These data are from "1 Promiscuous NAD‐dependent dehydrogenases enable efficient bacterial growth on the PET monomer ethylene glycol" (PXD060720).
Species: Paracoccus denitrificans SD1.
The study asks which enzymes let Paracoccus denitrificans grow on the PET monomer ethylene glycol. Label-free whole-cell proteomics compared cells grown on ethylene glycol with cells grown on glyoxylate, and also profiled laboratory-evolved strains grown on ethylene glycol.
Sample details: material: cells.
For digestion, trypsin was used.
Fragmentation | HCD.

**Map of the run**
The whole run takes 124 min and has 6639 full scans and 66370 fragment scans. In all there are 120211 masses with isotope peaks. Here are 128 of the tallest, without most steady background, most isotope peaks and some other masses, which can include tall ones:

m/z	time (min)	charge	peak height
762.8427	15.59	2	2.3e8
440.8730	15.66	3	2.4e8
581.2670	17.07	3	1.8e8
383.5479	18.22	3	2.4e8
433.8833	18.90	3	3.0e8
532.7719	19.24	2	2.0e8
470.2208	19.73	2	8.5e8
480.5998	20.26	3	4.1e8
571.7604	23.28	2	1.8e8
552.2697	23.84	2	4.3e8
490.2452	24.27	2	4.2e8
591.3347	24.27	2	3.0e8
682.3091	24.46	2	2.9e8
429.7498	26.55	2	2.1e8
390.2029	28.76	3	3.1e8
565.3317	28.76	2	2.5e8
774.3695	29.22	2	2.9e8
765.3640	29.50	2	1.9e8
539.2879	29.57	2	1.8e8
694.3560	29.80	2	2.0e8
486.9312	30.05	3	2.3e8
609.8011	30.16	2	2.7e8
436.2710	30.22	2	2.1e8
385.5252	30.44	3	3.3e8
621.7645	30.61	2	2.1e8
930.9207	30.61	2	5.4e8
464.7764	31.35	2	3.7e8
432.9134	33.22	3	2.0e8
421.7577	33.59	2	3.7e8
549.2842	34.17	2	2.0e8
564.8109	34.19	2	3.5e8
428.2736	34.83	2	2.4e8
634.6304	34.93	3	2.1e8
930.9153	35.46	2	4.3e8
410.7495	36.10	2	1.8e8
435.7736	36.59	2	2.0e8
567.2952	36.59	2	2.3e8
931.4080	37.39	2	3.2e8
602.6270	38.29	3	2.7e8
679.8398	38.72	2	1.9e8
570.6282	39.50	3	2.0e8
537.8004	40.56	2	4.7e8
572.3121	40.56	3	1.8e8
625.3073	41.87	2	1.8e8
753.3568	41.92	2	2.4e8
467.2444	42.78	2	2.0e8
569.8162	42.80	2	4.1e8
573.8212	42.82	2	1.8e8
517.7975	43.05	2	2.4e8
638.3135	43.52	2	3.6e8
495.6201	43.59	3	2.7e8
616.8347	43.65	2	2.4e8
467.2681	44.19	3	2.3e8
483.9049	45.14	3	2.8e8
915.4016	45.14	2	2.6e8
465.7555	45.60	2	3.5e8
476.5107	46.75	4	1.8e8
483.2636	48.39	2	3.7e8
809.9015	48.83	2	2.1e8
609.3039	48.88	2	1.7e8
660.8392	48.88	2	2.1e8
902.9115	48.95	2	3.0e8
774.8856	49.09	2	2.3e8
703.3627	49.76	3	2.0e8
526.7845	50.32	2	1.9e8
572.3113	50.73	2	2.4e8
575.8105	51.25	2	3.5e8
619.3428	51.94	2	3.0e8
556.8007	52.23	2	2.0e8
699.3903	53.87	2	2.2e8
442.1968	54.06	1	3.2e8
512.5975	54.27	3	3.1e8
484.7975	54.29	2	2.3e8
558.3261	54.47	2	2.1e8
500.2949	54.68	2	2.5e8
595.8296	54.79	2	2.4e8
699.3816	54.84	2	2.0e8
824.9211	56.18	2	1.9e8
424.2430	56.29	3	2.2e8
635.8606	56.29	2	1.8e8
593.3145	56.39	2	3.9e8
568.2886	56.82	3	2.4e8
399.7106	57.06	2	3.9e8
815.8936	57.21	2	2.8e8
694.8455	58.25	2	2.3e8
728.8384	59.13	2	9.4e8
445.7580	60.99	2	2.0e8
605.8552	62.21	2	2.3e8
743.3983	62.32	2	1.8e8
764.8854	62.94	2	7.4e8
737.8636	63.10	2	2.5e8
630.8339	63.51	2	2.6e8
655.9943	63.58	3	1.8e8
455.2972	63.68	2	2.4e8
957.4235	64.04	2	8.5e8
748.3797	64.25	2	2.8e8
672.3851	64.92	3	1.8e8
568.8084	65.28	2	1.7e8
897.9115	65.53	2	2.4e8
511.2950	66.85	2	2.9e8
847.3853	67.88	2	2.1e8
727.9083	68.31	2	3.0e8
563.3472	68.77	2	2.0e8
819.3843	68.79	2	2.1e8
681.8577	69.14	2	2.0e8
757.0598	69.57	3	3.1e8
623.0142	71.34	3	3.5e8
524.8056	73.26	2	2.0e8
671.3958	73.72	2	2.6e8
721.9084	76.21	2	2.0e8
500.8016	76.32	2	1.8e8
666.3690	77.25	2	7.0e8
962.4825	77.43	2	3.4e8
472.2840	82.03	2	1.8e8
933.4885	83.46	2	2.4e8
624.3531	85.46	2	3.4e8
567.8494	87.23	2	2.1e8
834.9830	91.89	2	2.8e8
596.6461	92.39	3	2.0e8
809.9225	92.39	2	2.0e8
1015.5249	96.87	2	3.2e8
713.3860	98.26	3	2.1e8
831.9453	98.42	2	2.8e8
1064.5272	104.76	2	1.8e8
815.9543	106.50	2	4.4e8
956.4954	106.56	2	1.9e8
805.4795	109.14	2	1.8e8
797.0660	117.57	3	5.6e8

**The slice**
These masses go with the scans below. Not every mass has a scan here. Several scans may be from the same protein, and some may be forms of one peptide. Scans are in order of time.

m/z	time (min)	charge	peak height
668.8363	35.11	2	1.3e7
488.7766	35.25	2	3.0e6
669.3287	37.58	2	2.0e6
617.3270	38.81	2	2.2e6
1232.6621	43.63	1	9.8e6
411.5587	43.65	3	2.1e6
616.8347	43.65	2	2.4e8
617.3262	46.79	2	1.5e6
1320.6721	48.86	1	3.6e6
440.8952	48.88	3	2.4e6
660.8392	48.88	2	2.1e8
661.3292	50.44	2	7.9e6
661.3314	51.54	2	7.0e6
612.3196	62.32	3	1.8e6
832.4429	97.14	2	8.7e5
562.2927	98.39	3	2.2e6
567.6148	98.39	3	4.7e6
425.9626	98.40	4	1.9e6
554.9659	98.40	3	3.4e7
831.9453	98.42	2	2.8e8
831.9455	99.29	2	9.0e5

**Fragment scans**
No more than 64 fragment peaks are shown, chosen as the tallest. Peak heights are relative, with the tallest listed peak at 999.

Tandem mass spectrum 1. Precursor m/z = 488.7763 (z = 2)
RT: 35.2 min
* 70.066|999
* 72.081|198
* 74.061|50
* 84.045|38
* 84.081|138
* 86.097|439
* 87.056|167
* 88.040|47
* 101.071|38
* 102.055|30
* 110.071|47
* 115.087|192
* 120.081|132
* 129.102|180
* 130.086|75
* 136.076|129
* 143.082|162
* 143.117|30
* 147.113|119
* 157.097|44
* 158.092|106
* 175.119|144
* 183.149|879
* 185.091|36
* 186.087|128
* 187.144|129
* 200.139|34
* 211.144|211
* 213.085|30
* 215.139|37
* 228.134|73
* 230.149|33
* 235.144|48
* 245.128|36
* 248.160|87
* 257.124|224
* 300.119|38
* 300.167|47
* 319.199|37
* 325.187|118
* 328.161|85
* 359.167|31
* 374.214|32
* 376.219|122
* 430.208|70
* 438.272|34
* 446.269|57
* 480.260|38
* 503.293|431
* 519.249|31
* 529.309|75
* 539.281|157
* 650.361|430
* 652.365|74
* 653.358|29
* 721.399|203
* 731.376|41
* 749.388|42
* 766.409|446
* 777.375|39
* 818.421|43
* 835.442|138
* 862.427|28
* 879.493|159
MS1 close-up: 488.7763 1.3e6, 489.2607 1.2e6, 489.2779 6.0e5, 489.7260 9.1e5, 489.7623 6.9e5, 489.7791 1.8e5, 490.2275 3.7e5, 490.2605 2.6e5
Best candidate: PINLYGATK
How sure: 99%
Other possibilities: none found
Protein: Polysaccharide biosynthesis protein CapD (Pden_0093, A1AY66)
Peak identities:
ion	m/z
P immonium	70.066
T immonium	74.061
K-17 immonium	84.081
L/I immonium	86.097
N immonium	87.056
y1-18	129.102
y1-17	130.086
Y immonium	136.076
y1	147.113
a2	183.149
internal IN-28	200.139
b2	211.144
internal IN	228.134
y2-18	230.149
y2	248.160
y3	319.199
b3	325.187
y4	376.219
b4	438.272
prec-17^2	480.260
y5	539.281
y6	652.365
y7-17	749.388
y7	766.409
y8	879.493

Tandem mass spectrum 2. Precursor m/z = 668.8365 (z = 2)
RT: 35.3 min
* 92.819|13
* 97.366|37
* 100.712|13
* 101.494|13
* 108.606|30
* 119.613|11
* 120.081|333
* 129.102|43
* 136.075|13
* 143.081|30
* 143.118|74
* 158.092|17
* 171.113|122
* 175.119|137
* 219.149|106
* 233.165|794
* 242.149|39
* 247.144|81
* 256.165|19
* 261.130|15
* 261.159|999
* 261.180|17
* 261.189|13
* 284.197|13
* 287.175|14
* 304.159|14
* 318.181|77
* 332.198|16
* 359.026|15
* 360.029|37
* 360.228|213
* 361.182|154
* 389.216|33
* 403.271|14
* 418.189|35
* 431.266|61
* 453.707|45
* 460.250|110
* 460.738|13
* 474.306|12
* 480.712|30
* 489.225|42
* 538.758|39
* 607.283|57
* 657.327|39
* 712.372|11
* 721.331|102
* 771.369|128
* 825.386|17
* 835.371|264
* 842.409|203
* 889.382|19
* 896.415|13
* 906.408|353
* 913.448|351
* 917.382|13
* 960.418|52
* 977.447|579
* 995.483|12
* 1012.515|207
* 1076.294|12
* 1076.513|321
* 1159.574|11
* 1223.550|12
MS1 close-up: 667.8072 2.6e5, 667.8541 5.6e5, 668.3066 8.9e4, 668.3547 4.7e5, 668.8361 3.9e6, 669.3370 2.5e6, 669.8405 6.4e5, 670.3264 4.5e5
Best candidate: LFVAANNM(ox)VGER
How sure: 99%
Other possibilities: none found
Protein: Polysaccharide biosynthesis protein CapD (Pden_0093, A1AY66)
Peak identities:
ion	m/z
F immonium	120.081
internal AA	143.081
internal VA-28	143.118
y1-17	158.092
internal VA	171.113
y1	175.119
internal FV-28	219.149
a2	233.165
internal VAA	242.149
internal FV	247.144
b2	261.159
y2	304.159
internal FVA	318.181
b3	360.228
y3	361.182
internal FVAA	389.216
a4	403.271
y7^2	418.189
b4	431.266
y8^2	453.707
y4	460.250
y9-17^2	480.712
y9^2	489.225
y10^2	538.758
y5	607.283
y6-64	657.327
b7-18	712.372
y6	721.331
y7-64	771.369
y7	835.371
y8-64	842.409
y8-17	889.382
y8	906.408
y9-64	913.448
y9-17	960.418
y9	977.447
y10-64	1012.515
y10	1076.513

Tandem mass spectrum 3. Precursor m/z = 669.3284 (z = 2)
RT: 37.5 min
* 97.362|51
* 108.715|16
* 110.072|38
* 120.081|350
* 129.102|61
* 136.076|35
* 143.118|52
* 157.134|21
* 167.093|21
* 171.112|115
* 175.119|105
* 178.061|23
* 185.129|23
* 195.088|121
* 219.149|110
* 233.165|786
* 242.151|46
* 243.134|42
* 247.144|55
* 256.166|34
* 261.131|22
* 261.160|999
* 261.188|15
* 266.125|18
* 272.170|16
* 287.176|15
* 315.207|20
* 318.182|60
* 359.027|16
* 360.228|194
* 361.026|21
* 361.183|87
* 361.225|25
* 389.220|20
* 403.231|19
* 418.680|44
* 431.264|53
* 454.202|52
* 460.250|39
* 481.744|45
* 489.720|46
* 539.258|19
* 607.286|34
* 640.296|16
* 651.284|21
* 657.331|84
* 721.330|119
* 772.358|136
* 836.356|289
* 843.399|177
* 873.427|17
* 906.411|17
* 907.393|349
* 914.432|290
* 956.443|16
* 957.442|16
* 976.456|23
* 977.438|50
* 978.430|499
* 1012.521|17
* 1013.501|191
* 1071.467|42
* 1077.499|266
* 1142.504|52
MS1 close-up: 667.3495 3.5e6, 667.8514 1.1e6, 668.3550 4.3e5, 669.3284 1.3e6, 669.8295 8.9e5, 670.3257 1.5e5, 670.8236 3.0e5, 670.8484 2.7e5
Compared with scan 2, this peptide measures about 0.98 Da heavier. The peaks in common include scan 2's b2, b3, b4, y1, y3, y4, y5 and y6. Moved by the same mass, divided by the ion's charge: scan 2's y7 to 836.356, y7^2 to 418.680, y8 to 907.393, y8^2 to 454.202, y9 to 978.430.
Best candidate: LFVAAN(deam)NM(ox)VGER
How sure: 95%
Other possibilities: none found
Protein: Polysaccharide biosynthesis protein CapD (Pden_0093, A1AY66)
Peak identities:
ion	m/z
F immonium	120.081
internal VA-28	143.118
internal VA	171.112
y1	175.119
internal FV-28	219.149
a2	233.165
internal VAA	242.151
internal FV	247.144
b2	261.160
internal FVA	318.182
b3	360.228
y3	361.183
internal FVAA	389.220
y7^2	418.680
b4	431.264
y8^2	454.202
y4	460.250
y9^2	489.720
y10^2	539.258
y5	607.286
y6-64	657.331
y6	721.330
y7-64	772.358
y7	836.356
y8-64	843.399
y8	907.393
y9-64	914.432
y9	978.430
y10-64	1013.501
y10	1077.499

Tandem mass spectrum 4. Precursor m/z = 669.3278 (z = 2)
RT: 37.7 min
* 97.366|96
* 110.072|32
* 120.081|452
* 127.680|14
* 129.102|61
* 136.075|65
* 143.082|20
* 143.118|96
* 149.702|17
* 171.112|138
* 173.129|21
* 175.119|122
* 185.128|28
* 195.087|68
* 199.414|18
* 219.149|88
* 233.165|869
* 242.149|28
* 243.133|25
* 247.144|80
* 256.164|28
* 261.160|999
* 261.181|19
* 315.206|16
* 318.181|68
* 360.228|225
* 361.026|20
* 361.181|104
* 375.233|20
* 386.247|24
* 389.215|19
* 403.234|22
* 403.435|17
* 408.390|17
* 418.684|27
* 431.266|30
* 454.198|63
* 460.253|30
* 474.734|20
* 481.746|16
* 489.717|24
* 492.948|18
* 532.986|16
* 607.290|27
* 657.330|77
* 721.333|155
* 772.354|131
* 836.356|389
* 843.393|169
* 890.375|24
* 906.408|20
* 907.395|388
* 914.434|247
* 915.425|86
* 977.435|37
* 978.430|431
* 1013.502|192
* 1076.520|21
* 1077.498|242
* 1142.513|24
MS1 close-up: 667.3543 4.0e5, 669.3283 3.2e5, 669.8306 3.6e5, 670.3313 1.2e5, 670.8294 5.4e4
Same precursor as scan 3 and at about the same time. The peaks in common include that scan's y6, y7, y7^2, y8, y8^2, y9, y9^2 and y10.
Best candidate: LFVAAN(deam)NM(ox)VGER
How sure: 95%
Other possibilities: none found
Protein: Polysaccharide biosynthesis protein CapD (Pden_0093, A1AY66)
Peak identities:
ion	m/z
F immonium	120.081
internal AA	143.082
internal VA-28	143.118
internal VA	171.112
y1	175.119
internal FV-28	219.149
a2	233.165
internal VAA	242.149
internal FV	247.144
b2	261.160
internal FVA	318.181
b3	360.228
y3	361.181
y7^2	418.684
b4	431.266
y8^2	454.198
y4	460.253
y9^2	489.717
y5	607.290
y6-64	657.330
y6	721.333
y7-64	772.354
y7	836.356
y8-64	843.393
y8-17	890.375
y8	907.395
y9-64	914.434
y9	978.430
y10-64	1013.502
y10	1077.498

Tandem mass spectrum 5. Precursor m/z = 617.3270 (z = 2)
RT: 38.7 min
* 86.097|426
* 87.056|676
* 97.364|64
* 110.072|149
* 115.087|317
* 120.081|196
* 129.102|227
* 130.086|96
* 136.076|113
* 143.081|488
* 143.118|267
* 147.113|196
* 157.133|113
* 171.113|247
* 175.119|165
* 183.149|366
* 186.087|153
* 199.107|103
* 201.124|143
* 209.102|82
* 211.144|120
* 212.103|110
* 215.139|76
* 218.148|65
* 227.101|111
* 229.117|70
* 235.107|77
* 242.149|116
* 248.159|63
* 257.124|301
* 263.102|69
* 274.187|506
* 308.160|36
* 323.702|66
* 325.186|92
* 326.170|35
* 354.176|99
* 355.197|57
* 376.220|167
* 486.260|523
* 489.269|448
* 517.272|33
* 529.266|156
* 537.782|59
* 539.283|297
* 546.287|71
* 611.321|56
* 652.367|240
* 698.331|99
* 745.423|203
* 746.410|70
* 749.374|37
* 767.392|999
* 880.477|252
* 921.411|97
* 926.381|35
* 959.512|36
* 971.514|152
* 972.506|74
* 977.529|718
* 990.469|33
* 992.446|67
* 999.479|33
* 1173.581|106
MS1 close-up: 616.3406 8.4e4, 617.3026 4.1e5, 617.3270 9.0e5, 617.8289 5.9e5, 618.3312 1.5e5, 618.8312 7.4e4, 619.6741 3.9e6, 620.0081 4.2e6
Compared with scan 1, the neutral mass is about 257.10 Da heavier. Recurring here: that scan's y1, y2, y4, y5 and y6.
Best candidate: AANPIN(deam)LYGATK
How sure: 99%
Other possibilities: none found
Protein: Polysaccharide biosynthesis protein CapD (Pden_0093, A1AY66)
Peak identities:
ion	m/z
L/I immonium	86.097
N immonium	87.056
a2	115.087
y1-18	129.102
y1-17	130.086
Y immonium	136.076
b2	143.081
y1	147.113
internal PI-28	183.149
internal AN	186.087
internal IN(deam)-28	201.124
internal PI	211.144
internal NP	212.103
internal IN(deam)	229.117
y2	248.159
b3	257.124
internal NPI	325.186
internal PIN(deam)	326.170
b4	354.176
y4	376.220
y9^2	489.269
y10-17^2	537.782
y5	539.283
y10^2	546.287
y6	652.367
y7-18	749.374
y7	767.392
y8	880.477
y9-18	959.512
y9	977.529

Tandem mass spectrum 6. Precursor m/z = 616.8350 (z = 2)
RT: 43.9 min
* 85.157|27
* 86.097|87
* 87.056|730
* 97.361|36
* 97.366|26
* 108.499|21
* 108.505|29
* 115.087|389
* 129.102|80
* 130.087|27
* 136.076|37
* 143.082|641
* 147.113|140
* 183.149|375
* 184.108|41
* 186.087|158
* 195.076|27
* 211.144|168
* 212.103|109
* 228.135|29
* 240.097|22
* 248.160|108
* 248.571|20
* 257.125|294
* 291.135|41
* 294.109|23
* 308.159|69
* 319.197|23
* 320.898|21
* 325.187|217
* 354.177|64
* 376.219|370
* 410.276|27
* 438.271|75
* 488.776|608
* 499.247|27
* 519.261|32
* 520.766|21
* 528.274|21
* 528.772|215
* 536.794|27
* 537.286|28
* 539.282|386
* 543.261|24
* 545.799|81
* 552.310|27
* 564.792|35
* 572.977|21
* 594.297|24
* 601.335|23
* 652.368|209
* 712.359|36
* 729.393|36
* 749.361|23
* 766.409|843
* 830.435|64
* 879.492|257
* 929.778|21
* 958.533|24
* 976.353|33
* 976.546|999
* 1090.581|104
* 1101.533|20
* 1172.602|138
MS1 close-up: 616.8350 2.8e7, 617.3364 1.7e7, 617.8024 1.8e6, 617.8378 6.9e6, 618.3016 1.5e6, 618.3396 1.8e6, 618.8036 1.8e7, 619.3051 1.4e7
Against scan 5, this peptide measures about 0.98 Da lighter. Shared peaks include scan 5's b2, b3, b4, y1, y2, y4, y5 and y6. Moved by the same mass, divided by the ion's charge: that scan's y7 to 766.409, y8 to 879.492, y9 to 976.546, y9^2 to 488.776, y10^2 to 545.799.
Best candidate: AANPINLYGATK
How sure: 99%
Other possibilities: none found
Protein: Polysaccharide biosynthesis protein CapD (Pden_0093, A1AY66)
Peak identities:
ion	m/z
L/I immonium	86.097
N immonium	87.056
a2	115.087
y1-18	129.102
y1-17	130.087
Y immonium	136.076
b2	143.082
y1	147.113
internal PI-28	183.149
internal NP-28	184.108
internal AN	186.087
internal PI	211.144
internal NP	212.103
internal IN	228.135
b3-17	240.097
y2	248.160
b3	257.125
y3	319.197
internal NPI	325.187
b4	354.177
y4	376.219
internal PINL	438.271
y9^2	488.776
y10-18^2	536.794
y10-17^2	537.286
y5	539.282
y10^2	545.799
internal PINLY	601.335
y6	652.368
y7	766.409
y8	879.492
y9-18	958.533
y9	976.546
y10	1090.581

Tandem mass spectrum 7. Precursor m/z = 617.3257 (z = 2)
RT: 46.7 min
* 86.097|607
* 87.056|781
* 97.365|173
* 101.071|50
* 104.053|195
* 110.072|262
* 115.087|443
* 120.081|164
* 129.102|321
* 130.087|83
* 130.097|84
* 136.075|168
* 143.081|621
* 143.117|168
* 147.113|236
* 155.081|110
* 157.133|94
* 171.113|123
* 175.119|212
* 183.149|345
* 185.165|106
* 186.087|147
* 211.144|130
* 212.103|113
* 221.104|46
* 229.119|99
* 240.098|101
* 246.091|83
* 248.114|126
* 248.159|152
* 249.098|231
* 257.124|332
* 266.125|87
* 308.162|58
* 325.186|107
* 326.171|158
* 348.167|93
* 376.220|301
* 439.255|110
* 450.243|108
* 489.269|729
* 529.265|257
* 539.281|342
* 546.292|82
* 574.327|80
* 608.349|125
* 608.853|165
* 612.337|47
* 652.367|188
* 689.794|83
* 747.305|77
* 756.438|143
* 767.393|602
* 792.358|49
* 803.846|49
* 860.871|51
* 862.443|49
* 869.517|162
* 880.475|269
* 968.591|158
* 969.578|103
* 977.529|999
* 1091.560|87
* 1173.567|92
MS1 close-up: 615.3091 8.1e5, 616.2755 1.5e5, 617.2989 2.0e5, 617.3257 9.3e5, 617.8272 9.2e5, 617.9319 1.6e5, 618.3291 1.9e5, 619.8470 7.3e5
The same precursor as scan 5, but 8 min later. Shared peaks include that scan's y4, y5, y6, y7, y8, y9, y9^2 and y10^2.
Best candidate: AANPIN(deam)LYGATK
How sure: 99%
Other possibilities: none found
Protein: Polysaccharide biosynthesis protein CapD (Pden_0093, A1AY66)
Peak identities:
ion	m/z
L/I immonium	86.097
N immonium	87.056
a2	115.087
y1-18	129.102
y1-17	130.087
Y immonium	136.075
b2	143.081
y1	147.113
internal PI-28	183.149
internal AN	186.087
internal PI	211.144
internal NP	212.103
internal IN(deam)	229.119
b3-17	240.098
y2	248.159
b3	257.124
internal NPI	325.186
internal PIN(deam)	326.171
y4	376.220
internal PIN(deam)L	439.255
y9^2	489.269
y5	539.281
y10^2	546.292
y6	652.367
y7	767.393
y8	880.475
y9	977.529
y10	1091.560

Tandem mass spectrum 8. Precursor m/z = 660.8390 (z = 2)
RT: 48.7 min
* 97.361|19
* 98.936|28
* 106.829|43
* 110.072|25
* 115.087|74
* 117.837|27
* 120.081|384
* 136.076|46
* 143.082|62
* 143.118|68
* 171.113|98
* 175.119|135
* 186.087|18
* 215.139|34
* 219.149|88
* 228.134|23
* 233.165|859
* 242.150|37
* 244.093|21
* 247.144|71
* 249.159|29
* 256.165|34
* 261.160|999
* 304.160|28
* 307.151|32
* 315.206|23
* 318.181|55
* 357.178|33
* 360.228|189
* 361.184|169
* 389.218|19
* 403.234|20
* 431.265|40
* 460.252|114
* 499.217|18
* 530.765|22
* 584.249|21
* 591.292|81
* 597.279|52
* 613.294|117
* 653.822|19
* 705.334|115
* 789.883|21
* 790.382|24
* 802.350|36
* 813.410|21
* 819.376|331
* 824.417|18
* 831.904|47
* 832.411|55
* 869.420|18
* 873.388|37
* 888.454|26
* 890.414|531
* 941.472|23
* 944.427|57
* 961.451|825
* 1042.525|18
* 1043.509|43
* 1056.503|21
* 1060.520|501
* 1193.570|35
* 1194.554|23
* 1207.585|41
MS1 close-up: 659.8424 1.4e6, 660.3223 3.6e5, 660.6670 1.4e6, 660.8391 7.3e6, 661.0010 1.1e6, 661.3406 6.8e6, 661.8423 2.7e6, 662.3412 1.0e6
Against scan 2, the neutral mass is about 15.99 Da lighter. Shared peaks include that scan's b2, b3, b4, y1, y2, y3 and y4. Shifted by that mass: that scan's y5 to 591.292, y6 to 705.334, y7 to 819.376, y8 to 890.414, y9 to 961.451.
Best candidate: LFVAANNMVGER
How sure: 99%
Other possibilities: none found
Protein: Polysaccharide biosynthesis protein CapD (Pden_0093, A1AY66)
Peak identities:
ion	m/z
internal AA-28	115.087
F immonium	120.081
internal AA	143.082
internal VA-28	143.118
internal VA	171.113
y1	175.119
internal AN	186.087
internal FV-28	219.149
a2	233.165
internal VAA	242.150
internal FV	247.144
b2	261.160
y2	304.160
internal FVA	318.181
b3	360.228
y3	361.184
internal FVAA	389.218
b4	431.265
y4	460.252
y10^2	530.765
y5	591.292
y6	705.334
y7-17	802.350
y7	819.376
y8-17	873.388
y8	890.414
y9-17	944.427
y9	961.451
y10	1060.520
y11	1207.585

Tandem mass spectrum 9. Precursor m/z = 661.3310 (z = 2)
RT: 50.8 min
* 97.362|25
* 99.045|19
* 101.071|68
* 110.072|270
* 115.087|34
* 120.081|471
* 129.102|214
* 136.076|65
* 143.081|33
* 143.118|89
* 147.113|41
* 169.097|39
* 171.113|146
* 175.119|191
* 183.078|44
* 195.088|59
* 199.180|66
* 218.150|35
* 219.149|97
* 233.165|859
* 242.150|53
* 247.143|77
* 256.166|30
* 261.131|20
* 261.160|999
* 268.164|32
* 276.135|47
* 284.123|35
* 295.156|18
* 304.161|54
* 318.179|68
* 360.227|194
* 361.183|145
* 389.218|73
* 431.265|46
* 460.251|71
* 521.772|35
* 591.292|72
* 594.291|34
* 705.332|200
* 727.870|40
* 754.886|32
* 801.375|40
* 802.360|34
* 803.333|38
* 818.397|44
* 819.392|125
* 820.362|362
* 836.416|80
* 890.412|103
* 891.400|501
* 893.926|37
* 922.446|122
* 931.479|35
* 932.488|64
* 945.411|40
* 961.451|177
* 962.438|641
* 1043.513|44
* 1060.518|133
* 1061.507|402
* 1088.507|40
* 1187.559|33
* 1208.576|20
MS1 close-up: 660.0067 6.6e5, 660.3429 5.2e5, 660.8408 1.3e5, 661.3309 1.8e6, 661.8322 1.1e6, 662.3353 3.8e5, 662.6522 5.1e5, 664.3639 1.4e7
Relative to scan 8, this peptide measures about 0.98 Da heavier. The peaks in common include that scan's b3, b4, y1, y2, y3, y4, y5 and y6. Shifted by that mass: that scan's y7 to 820.362, y8 to 891.400, y9 to 962.438, y10 to 1061.507, y11 to 1208.576.
Best candidate: LFVAAN(deam)NMVGER
How sure: 98%
Other possibilities: none found
Protein: Polysaccharide biosynthesis protein CapD (Pden_0093, A1AY66)
Peak identities:
ion	m/z
internal AA-28	115.087
F immonium	120.081
internal AA	143.081
internal VA-28	143.118
internal VA	171.113
y1	175.119
internal FV-28	219.149
a2	233.165
internal VAA	242.150
internal FV	247.143
b2	261.160
y2	304.161
internal FVA	318.179
b3	360.227
y3	361.183
internal FVAA	389.218
b4	431.265
y4	460.251
y5	591.292
y6	705.332
y7-17	803.333
y7	820.362
y8	891.400
y9-17	945.411
y9	962.438
y10	1061.507
y11	1208.576

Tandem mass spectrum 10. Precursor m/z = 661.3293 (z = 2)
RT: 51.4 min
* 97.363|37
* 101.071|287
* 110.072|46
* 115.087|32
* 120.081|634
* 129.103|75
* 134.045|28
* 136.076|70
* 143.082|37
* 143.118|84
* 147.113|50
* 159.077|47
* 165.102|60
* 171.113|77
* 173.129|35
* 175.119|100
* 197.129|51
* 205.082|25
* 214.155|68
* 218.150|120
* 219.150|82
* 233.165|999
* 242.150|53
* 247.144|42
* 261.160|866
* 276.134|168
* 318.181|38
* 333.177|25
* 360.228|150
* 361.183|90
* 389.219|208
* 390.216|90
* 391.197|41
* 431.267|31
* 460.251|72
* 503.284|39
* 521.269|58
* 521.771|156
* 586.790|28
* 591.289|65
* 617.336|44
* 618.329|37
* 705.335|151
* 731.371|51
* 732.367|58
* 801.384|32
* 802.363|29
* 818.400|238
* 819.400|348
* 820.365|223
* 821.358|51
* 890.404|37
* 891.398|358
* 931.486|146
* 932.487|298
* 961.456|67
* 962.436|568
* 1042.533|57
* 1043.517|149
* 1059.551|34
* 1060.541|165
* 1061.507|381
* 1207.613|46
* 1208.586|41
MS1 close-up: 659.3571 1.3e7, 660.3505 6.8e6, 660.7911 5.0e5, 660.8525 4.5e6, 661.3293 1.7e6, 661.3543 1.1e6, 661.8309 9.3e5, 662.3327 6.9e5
Same precursor as scan 9. The peaks in common include scan 9's y3, y4, y5, y6, y7, y8, y9 and y10.
Best candidate: LFVAAN(deam)NMVGER
How sure: 98%
Other possibilities: none found
Protein: Polysaccharide biosynthesis protein CapD (Pden_0093, A1AY66)
Peak identities:
ion	m/z
internal AA-28	115.087
F immonium	120.081
internal AA	143.082
internal VA-28	143.118
internal VA	171.113
y1	175.119
internal FV-28	219.150
a2	233.165
internal VAA	242.150
internal FV	247.144
b2	261.160
internal FVA	318.181
b3	360.228
y3	361.183
internal FVAA	389.219
b4	431.267
y4	460.251
y5	591.289
y6	705.335
b7	731.371
y7	820.365
y8	891.398
y9	962.436
y10	1061.507

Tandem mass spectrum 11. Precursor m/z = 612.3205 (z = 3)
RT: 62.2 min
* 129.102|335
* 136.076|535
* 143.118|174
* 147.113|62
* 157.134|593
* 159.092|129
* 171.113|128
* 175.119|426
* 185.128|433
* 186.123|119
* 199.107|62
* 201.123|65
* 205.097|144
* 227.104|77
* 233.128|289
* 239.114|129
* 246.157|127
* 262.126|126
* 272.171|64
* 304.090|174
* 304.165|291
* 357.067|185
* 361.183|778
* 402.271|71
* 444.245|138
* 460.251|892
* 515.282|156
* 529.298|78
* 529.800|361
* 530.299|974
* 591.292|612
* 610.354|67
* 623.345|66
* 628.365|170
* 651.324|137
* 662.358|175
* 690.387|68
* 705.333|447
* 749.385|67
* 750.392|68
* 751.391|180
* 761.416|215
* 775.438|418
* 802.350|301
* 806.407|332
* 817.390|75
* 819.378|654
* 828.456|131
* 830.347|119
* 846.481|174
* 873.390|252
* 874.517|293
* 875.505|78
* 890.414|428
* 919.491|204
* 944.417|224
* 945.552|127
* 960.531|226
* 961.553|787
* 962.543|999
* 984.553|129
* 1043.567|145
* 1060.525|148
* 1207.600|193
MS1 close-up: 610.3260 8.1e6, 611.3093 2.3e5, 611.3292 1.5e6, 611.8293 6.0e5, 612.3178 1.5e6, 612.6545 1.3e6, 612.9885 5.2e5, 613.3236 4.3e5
Against scan 8, this peptide measures about 514.28 Da heavier. The peaks in common include scan 8's y3, y4, y5, y6, y7, y8, y10 and y11. Moved by the same mass: that scan's b2 to 775.438 (b7 here).
Best candidate: LASDKLFVAANNMVGER
How sure: 99%
Other possibilities: none found
Protein: Polysaccharide biosynthesis protein CapD (Pden_0093, A1AY66)
Peak identities:
ion	m/z
internal VA-28	143.118
a2	157.134
internal VA	171.113
y1	175.119
b2	185.128
y2	304.165
y3	361.183
internal SDKL	444.245
y4	460.251
b5	515.282
y5	591.292
b6-18	610.354
b6	628.365
y6	705.333
b7	775.438
y7-17	802.350
y7	819.378
y8-17	873.390
y8	890.414
y9-17	944.417
y10	1060.525
y11	1207.600

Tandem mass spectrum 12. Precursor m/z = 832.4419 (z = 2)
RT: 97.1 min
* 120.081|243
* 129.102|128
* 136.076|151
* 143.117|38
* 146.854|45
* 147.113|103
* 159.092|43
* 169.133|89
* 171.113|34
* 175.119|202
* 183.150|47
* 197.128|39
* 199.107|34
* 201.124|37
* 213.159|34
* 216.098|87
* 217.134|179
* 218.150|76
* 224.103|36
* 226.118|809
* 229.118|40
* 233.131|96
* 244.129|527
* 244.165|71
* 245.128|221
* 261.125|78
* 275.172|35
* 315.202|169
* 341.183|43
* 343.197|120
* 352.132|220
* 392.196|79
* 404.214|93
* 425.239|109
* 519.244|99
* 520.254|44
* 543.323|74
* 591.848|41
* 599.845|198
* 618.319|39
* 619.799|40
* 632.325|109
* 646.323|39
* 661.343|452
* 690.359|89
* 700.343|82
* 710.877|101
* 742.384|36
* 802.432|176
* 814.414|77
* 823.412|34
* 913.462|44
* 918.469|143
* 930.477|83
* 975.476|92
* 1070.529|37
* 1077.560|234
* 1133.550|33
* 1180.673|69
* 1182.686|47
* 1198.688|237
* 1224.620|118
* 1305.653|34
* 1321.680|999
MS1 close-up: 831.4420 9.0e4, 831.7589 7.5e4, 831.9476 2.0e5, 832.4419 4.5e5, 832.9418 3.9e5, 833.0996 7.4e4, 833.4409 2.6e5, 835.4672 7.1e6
Best candidate: GSVVPFFQGLIDQ(deam)GAK
How sure: 90%
Other possibilities: none found
Protein: Polysaccharide biosynthesis protein CapD (Pden_0093, A1AY66)
Peak identities:
ion	m/z
F immonium	120.081
y1-18	129.102
internal GL-28	143.117
y1	147.113
internal VP-28	169.133
internal GL	171.113
internal VP	197.128
y2-17	201.124
internal PF-28	217.134
y2	218.150
b3-18	226.118
internal ID	229.118
b3	244.129
internal PF	245.128
y3	275.172
a4	315.202
b4	343.197
internal PFF	392.196
y4	404.214
y5	519.244
internal PFFQ	520.254
y6	632.325
y12^2	661.343
internal PFFQGL	690.359
y13^2	710.877
y8	802.432
y9-17	913.462
y10	1077.560
y11	1224.620
y12	1321.680

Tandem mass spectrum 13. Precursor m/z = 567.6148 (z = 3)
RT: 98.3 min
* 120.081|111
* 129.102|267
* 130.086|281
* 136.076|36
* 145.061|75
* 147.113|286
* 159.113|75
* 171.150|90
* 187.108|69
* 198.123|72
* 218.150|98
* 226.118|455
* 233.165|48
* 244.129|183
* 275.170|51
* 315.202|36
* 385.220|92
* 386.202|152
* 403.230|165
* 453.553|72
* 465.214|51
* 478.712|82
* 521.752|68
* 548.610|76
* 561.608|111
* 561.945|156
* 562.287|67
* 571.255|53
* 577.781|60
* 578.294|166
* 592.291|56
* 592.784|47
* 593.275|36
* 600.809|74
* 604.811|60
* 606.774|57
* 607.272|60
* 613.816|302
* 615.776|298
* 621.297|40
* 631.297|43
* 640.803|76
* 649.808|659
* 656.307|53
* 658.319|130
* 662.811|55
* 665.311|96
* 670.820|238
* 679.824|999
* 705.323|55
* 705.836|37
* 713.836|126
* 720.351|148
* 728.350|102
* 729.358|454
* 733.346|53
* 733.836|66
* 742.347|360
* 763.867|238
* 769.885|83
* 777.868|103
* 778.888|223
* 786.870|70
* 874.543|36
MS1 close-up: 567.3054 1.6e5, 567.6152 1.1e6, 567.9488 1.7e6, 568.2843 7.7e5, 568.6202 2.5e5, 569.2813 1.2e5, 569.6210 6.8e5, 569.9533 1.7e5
Compared with scan 12, the neutral mass is about 36.95 Da heavier. Shared peaks include scan 12's b3, y1, y2 and y3. Moved by the same mass, divided by the ion's charge: scan 12's y12^2 to 679.824, y13^2 to 729.358.
Best candidate: GSVVPFFQGLIDQGAK and a calcium ion in place of two protons (+37.947 Da), position not fixed by the fragments
How sure: 90%
Other possibilities: none found
Protein: Polysaccharide biosynthesis protein CapD (Pden_0093, A1AY66)
Peak identities:
ion	m/z
F immonium	120.081
y1-18	129.102
y1-17	130.086
b2	145.061
y1	147.113
internal SV-28	159.113
internal SV	187.108
y2	218.150
b3-18	226.118
b3	244.129
y3	275.170
y4-18	385.220
y4-17	386.202
y4	403.230
y15^3	548.610
prec-18^3	561.608
prec-17^3	561.945
y11^2	631.297
y12-18^2	670.820
y12^2	679.824
y13-18^2	720.351
y13^2	729.358
y14-18^2	769.885
y14^2	778.888

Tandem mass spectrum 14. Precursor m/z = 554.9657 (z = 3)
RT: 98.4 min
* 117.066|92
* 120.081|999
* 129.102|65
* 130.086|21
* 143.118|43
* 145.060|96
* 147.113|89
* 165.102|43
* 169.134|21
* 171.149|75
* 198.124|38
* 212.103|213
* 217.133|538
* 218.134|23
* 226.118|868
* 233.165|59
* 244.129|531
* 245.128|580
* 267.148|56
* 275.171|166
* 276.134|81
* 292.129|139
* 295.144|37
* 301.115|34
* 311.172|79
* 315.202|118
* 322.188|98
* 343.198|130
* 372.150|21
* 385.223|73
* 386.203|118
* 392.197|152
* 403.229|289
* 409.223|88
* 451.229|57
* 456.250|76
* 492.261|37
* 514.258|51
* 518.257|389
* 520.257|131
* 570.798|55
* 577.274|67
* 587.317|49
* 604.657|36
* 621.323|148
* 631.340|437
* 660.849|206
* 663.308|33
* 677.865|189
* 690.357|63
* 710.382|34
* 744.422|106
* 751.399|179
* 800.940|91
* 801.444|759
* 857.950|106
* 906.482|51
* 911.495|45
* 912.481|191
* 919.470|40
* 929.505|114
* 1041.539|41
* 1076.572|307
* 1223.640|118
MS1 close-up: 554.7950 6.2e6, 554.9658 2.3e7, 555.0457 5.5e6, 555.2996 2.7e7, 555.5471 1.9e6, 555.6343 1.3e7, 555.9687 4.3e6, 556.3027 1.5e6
Compared with scan 12, this peptide measures about 0.99 Da lighter. The peaks in common include scan 12's b3, b4, y1 and y3. Moved by the same mass: that scan's y4 to 403.229, y5 to 518.257, y6 to 631.340, y8 to 801.444, y10 to 1076.572.
Best candidate: GSVVPFFQGLIDQGAK
How sure: 99%
Other possibilities: none found
Protein: Polysaccharide biosynthesis protein CapD (Pden_0093, A1AY66)
Peak identities:
ion	m/z
a2	117.066
F immonium	120.081
y1-18	129.102
y1-17	130.086
b2	145.060
y1	147.113
internal PF-28	217.133
internal PF-28 iso1	218.134
b3-18	226.118
b3	244.129
internal PF	245.128
internal FF-28	267.148
y3	275.171
internal FQ	276.134
internal FF	295.144
internal DQG	301.115
a4	315.202
b4	343.198
internal DQGA	372.150
y4-17	386.203
internal PFF	392.197
y4	403.229
y9-18^2	456.250
y5	518.257
internal PFFQ	520.257
internal PFFQG	577.274
b6	587.317
y6	631.340
y12^2	660.849
internal PFFQGL	690.357
y13^2	710.382
y7	744.422
y14-17^2	751.399
y8	801.444
y9-18	911.495
y9-17	912.481
b9	919.470
y9	929.505
y10	1076.572
y11	1223.640

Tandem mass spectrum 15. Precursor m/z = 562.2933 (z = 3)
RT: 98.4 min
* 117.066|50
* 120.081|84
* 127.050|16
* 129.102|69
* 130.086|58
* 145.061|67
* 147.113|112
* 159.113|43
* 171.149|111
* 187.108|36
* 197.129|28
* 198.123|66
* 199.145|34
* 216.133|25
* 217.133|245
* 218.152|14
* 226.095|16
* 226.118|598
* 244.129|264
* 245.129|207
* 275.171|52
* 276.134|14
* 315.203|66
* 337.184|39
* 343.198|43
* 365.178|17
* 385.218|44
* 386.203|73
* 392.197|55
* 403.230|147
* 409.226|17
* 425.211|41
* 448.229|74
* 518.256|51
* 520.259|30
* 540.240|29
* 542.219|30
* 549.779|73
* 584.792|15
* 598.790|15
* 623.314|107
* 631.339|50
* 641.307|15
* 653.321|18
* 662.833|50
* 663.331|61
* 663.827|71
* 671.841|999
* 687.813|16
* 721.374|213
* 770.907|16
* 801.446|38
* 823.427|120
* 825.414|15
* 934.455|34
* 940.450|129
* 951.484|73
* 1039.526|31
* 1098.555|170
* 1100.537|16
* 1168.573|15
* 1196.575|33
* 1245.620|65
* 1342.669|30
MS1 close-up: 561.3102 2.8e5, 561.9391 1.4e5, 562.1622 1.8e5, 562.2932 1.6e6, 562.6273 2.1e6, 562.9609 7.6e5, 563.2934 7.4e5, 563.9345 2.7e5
Compared with scan 14, this peptide measures about 21.98 Da heavier. Recurring here: that scan's b2, b3, b4, y1, y3 and y4. Moved by the same mass: scan 14's y5 to 540.240, y6 to 653.321, y8 to 823.427, y9 to 951.484, y10 to 1098.555.
Best candidate: GSVVPFFQGLIDQGAK + a sodium ion in place of a proton (+21.982 Da) (site open)
How sure: 90%
Other possibilities: none found
Protein: Polysaccharide biosynthesis protein CapD (Pden_0093, A1AY66)
Peak identities:
ion	m/z
a2	117.066
F immonium	120.081
b2-18	127.050
y1-18	129.102
y1-17	130.086
b2	145.061
y1	147.113
internal SV-28	159.113
internal VV-28	171.149
internal SV	187.108
internal VP	197.129
internal VV	199.145
a3	216.133
internal PF-28	217.133
y2	218.152
b3-18	226.118
b3	244.129
internal PF	245.129
y3	275.171
internal FQ	276.134
a4	315.203
b4	343.198
y4-18	385.218
y4-17	386.203
internal PFF	392.197
y4	403.230
y5	540.240
y10^2	549.779
y11^2	623.314
y6	653.321
y12-18^2	662.833
y12-17^2	663.331
y12-17^2 iso1	663.827
y12^2	671.841
y13^2	721.374
y14^2	770.907
y8	823.427
y9-17	934.455
y9	951.484
y10	1098.555
y11	1245.620
y12	1342.669

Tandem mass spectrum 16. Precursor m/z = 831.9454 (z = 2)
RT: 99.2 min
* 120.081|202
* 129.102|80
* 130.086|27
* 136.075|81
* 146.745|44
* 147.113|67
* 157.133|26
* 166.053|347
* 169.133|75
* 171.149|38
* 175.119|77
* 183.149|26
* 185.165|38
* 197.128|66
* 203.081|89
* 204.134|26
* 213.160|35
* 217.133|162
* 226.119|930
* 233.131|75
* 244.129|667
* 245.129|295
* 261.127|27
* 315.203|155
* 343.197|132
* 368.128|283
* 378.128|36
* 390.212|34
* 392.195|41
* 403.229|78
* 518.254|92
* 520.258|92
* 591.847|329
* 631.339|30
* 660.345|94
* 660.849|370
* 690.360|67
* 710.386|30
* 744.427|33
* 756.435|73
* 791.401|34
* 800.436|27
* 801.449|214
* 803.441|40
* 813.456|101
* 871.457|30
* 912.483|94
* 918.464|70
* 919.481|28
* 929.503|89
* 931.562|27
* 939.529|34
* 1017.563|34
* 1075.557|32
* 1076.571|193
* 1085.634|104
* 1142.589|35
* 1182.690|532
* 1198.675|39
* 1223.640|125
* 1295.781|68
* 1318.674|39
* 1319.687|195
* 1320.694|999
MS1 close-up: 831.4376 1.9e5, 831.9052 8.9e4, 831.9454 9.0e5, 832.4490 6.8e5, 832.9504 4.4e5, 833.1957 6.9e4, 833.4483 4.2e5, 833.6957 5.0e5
Same neutral mass as scan 14, in a different charge state. Recurring here: that scan's y6, y7, y8, y9, y10, y11, y12^2 and y13^2.
Best candidate: GSVVPFFQGLIDQGAK
How sure: 99%
Other possibilities: none found
Protein: Polysaccharide biosynthesis protein CapD (Pden_0093, A1AY66)
Peak identities:
ion	m/z
F immonium	120.081
y1-18	129.102
y1-17	130.086
y1	147.113
internal VP-28	169.133
internal VP	197.128
internal PF-28	217.133
b3-18	226.119
b3	244.129
internal PF	245.129
a4	315.203
b4	343.197
internal PFF	392.195
y4	403.229
y5	518.254
internal PFFQ	520.258
y6	631.339
y12^2	660.849
internal PFFQGL	690.360
y13^2	710.386
y7	744.427
y8	801.449
y15^2	803.441
y9-17	912.483
y9	929.503
y10	1076.571
y11	1223.640
y12	1320.694

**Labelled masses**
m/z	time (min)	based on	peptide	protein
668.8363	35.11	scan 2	LFVAANNM(ox)VGER	Polysaccharide biosynthesis protein CapD (A1AY66)
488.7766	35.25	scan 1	PINLYGATK	Polysaccharide biosynthesis protein CapD (A1AY66)
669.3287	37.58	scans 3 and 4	LFVAAN(deam)NM(ox)VGER	Polysaccharide biosynthesis protein CapD (A1AY66)
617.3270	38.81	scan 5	AANPIN(deam)LYGATK	Polysaccharide biosynthesis protein CapD (A1AY66)
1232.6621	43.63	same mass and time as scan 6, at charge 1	AANPINLYGATK	Polysaccharide biosynthesis protein CapD (A1AY66)
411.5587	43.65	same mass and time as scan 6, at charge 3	AANPINLYGATK	Polysaccharide biosynthesis protein CapD (A1AY66)
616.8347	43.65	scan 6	AANPINLYGATK	Polysaccharide biosynthesis protein CapD (A1AY66)
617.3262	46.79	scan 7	AANPIN(deam)LYGATK	Polysaccharide biosynthesis protein CapD (A1AY66)
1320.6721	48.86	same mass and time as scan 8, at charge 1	LFVAANNMVGER	Polysaccharide biosynthesis protein CapD (A1AY66)
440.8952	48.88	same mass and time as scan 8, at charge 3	LFVAANNMVGER	Polysaccharide biosynthesis protein CapD (A1AY66)
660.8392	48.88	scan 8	LFVAANNMVGER	Polysaccharide biosynthesis protein CapD (A1AY66)
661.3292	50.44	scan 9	LFVAAN(deam)NMVGER	Polysaccharide biosynthesis protein CapD (A1AY66)
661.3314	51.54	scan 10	LFVAAN(deam)NMVGER	Polysaccharide biosynthesis protein CapD (A1AY66)
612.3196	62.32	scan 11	LASDKLFVAANNMVGER	Polysaccharide biosynthesis protein CapD (A1AY66)
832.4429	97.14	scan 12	GSVVPFFQGLIDQ(deam)GAK	Polysaccharide biosynthesis protein CapD (A1AY66)
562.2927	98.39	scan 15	GSVVPFFQGLIDQGAK, carrying a sodium ion in place of a proton (+21.982 Da) at an undetermined site	Polysaccharide biosynthesis protein CapD (A1AY66)
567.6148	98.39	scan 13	GSVVPFFQGLIDQGAK + a calcium ion in place of two protons (+37.947 Da) (site open)	Polysaccharide biosynthesis protein CapD (A1AY66)
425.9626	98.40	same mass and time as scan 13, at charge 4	GSVVPFFQGLIDQGAK with a calcium ion in place of two protons (+37.947 Da) (unlocalised)	Polysaccharide biosynthesis protein CapD (A1AY66)
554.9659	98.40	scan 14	GSVVPFFQGLIDQGAK	Polysaccharide biosynthesis protein CapD (A1AY66)
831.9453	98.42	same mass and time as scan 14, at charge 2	GSVVPFFQGLIDQGAK	Polysaccharide biosynthesis protein CapD (A1AY66)
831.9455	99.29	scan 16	GSVVPFFQGLIDQGAK	Polysaccharide biosynthesis protein CapD (A1AY66)

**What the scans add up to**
- Scans 1, 2, 3, 4, 5, 6, 7, 8, 9, 10, 11, 12, 13, 14, 15 and 16: 5 peptides of Polysaccharide biosynthesis protein CapD (Pden_0093, A1AY66). These scans cover residues 128-156 and 173-188 of its 333 residues.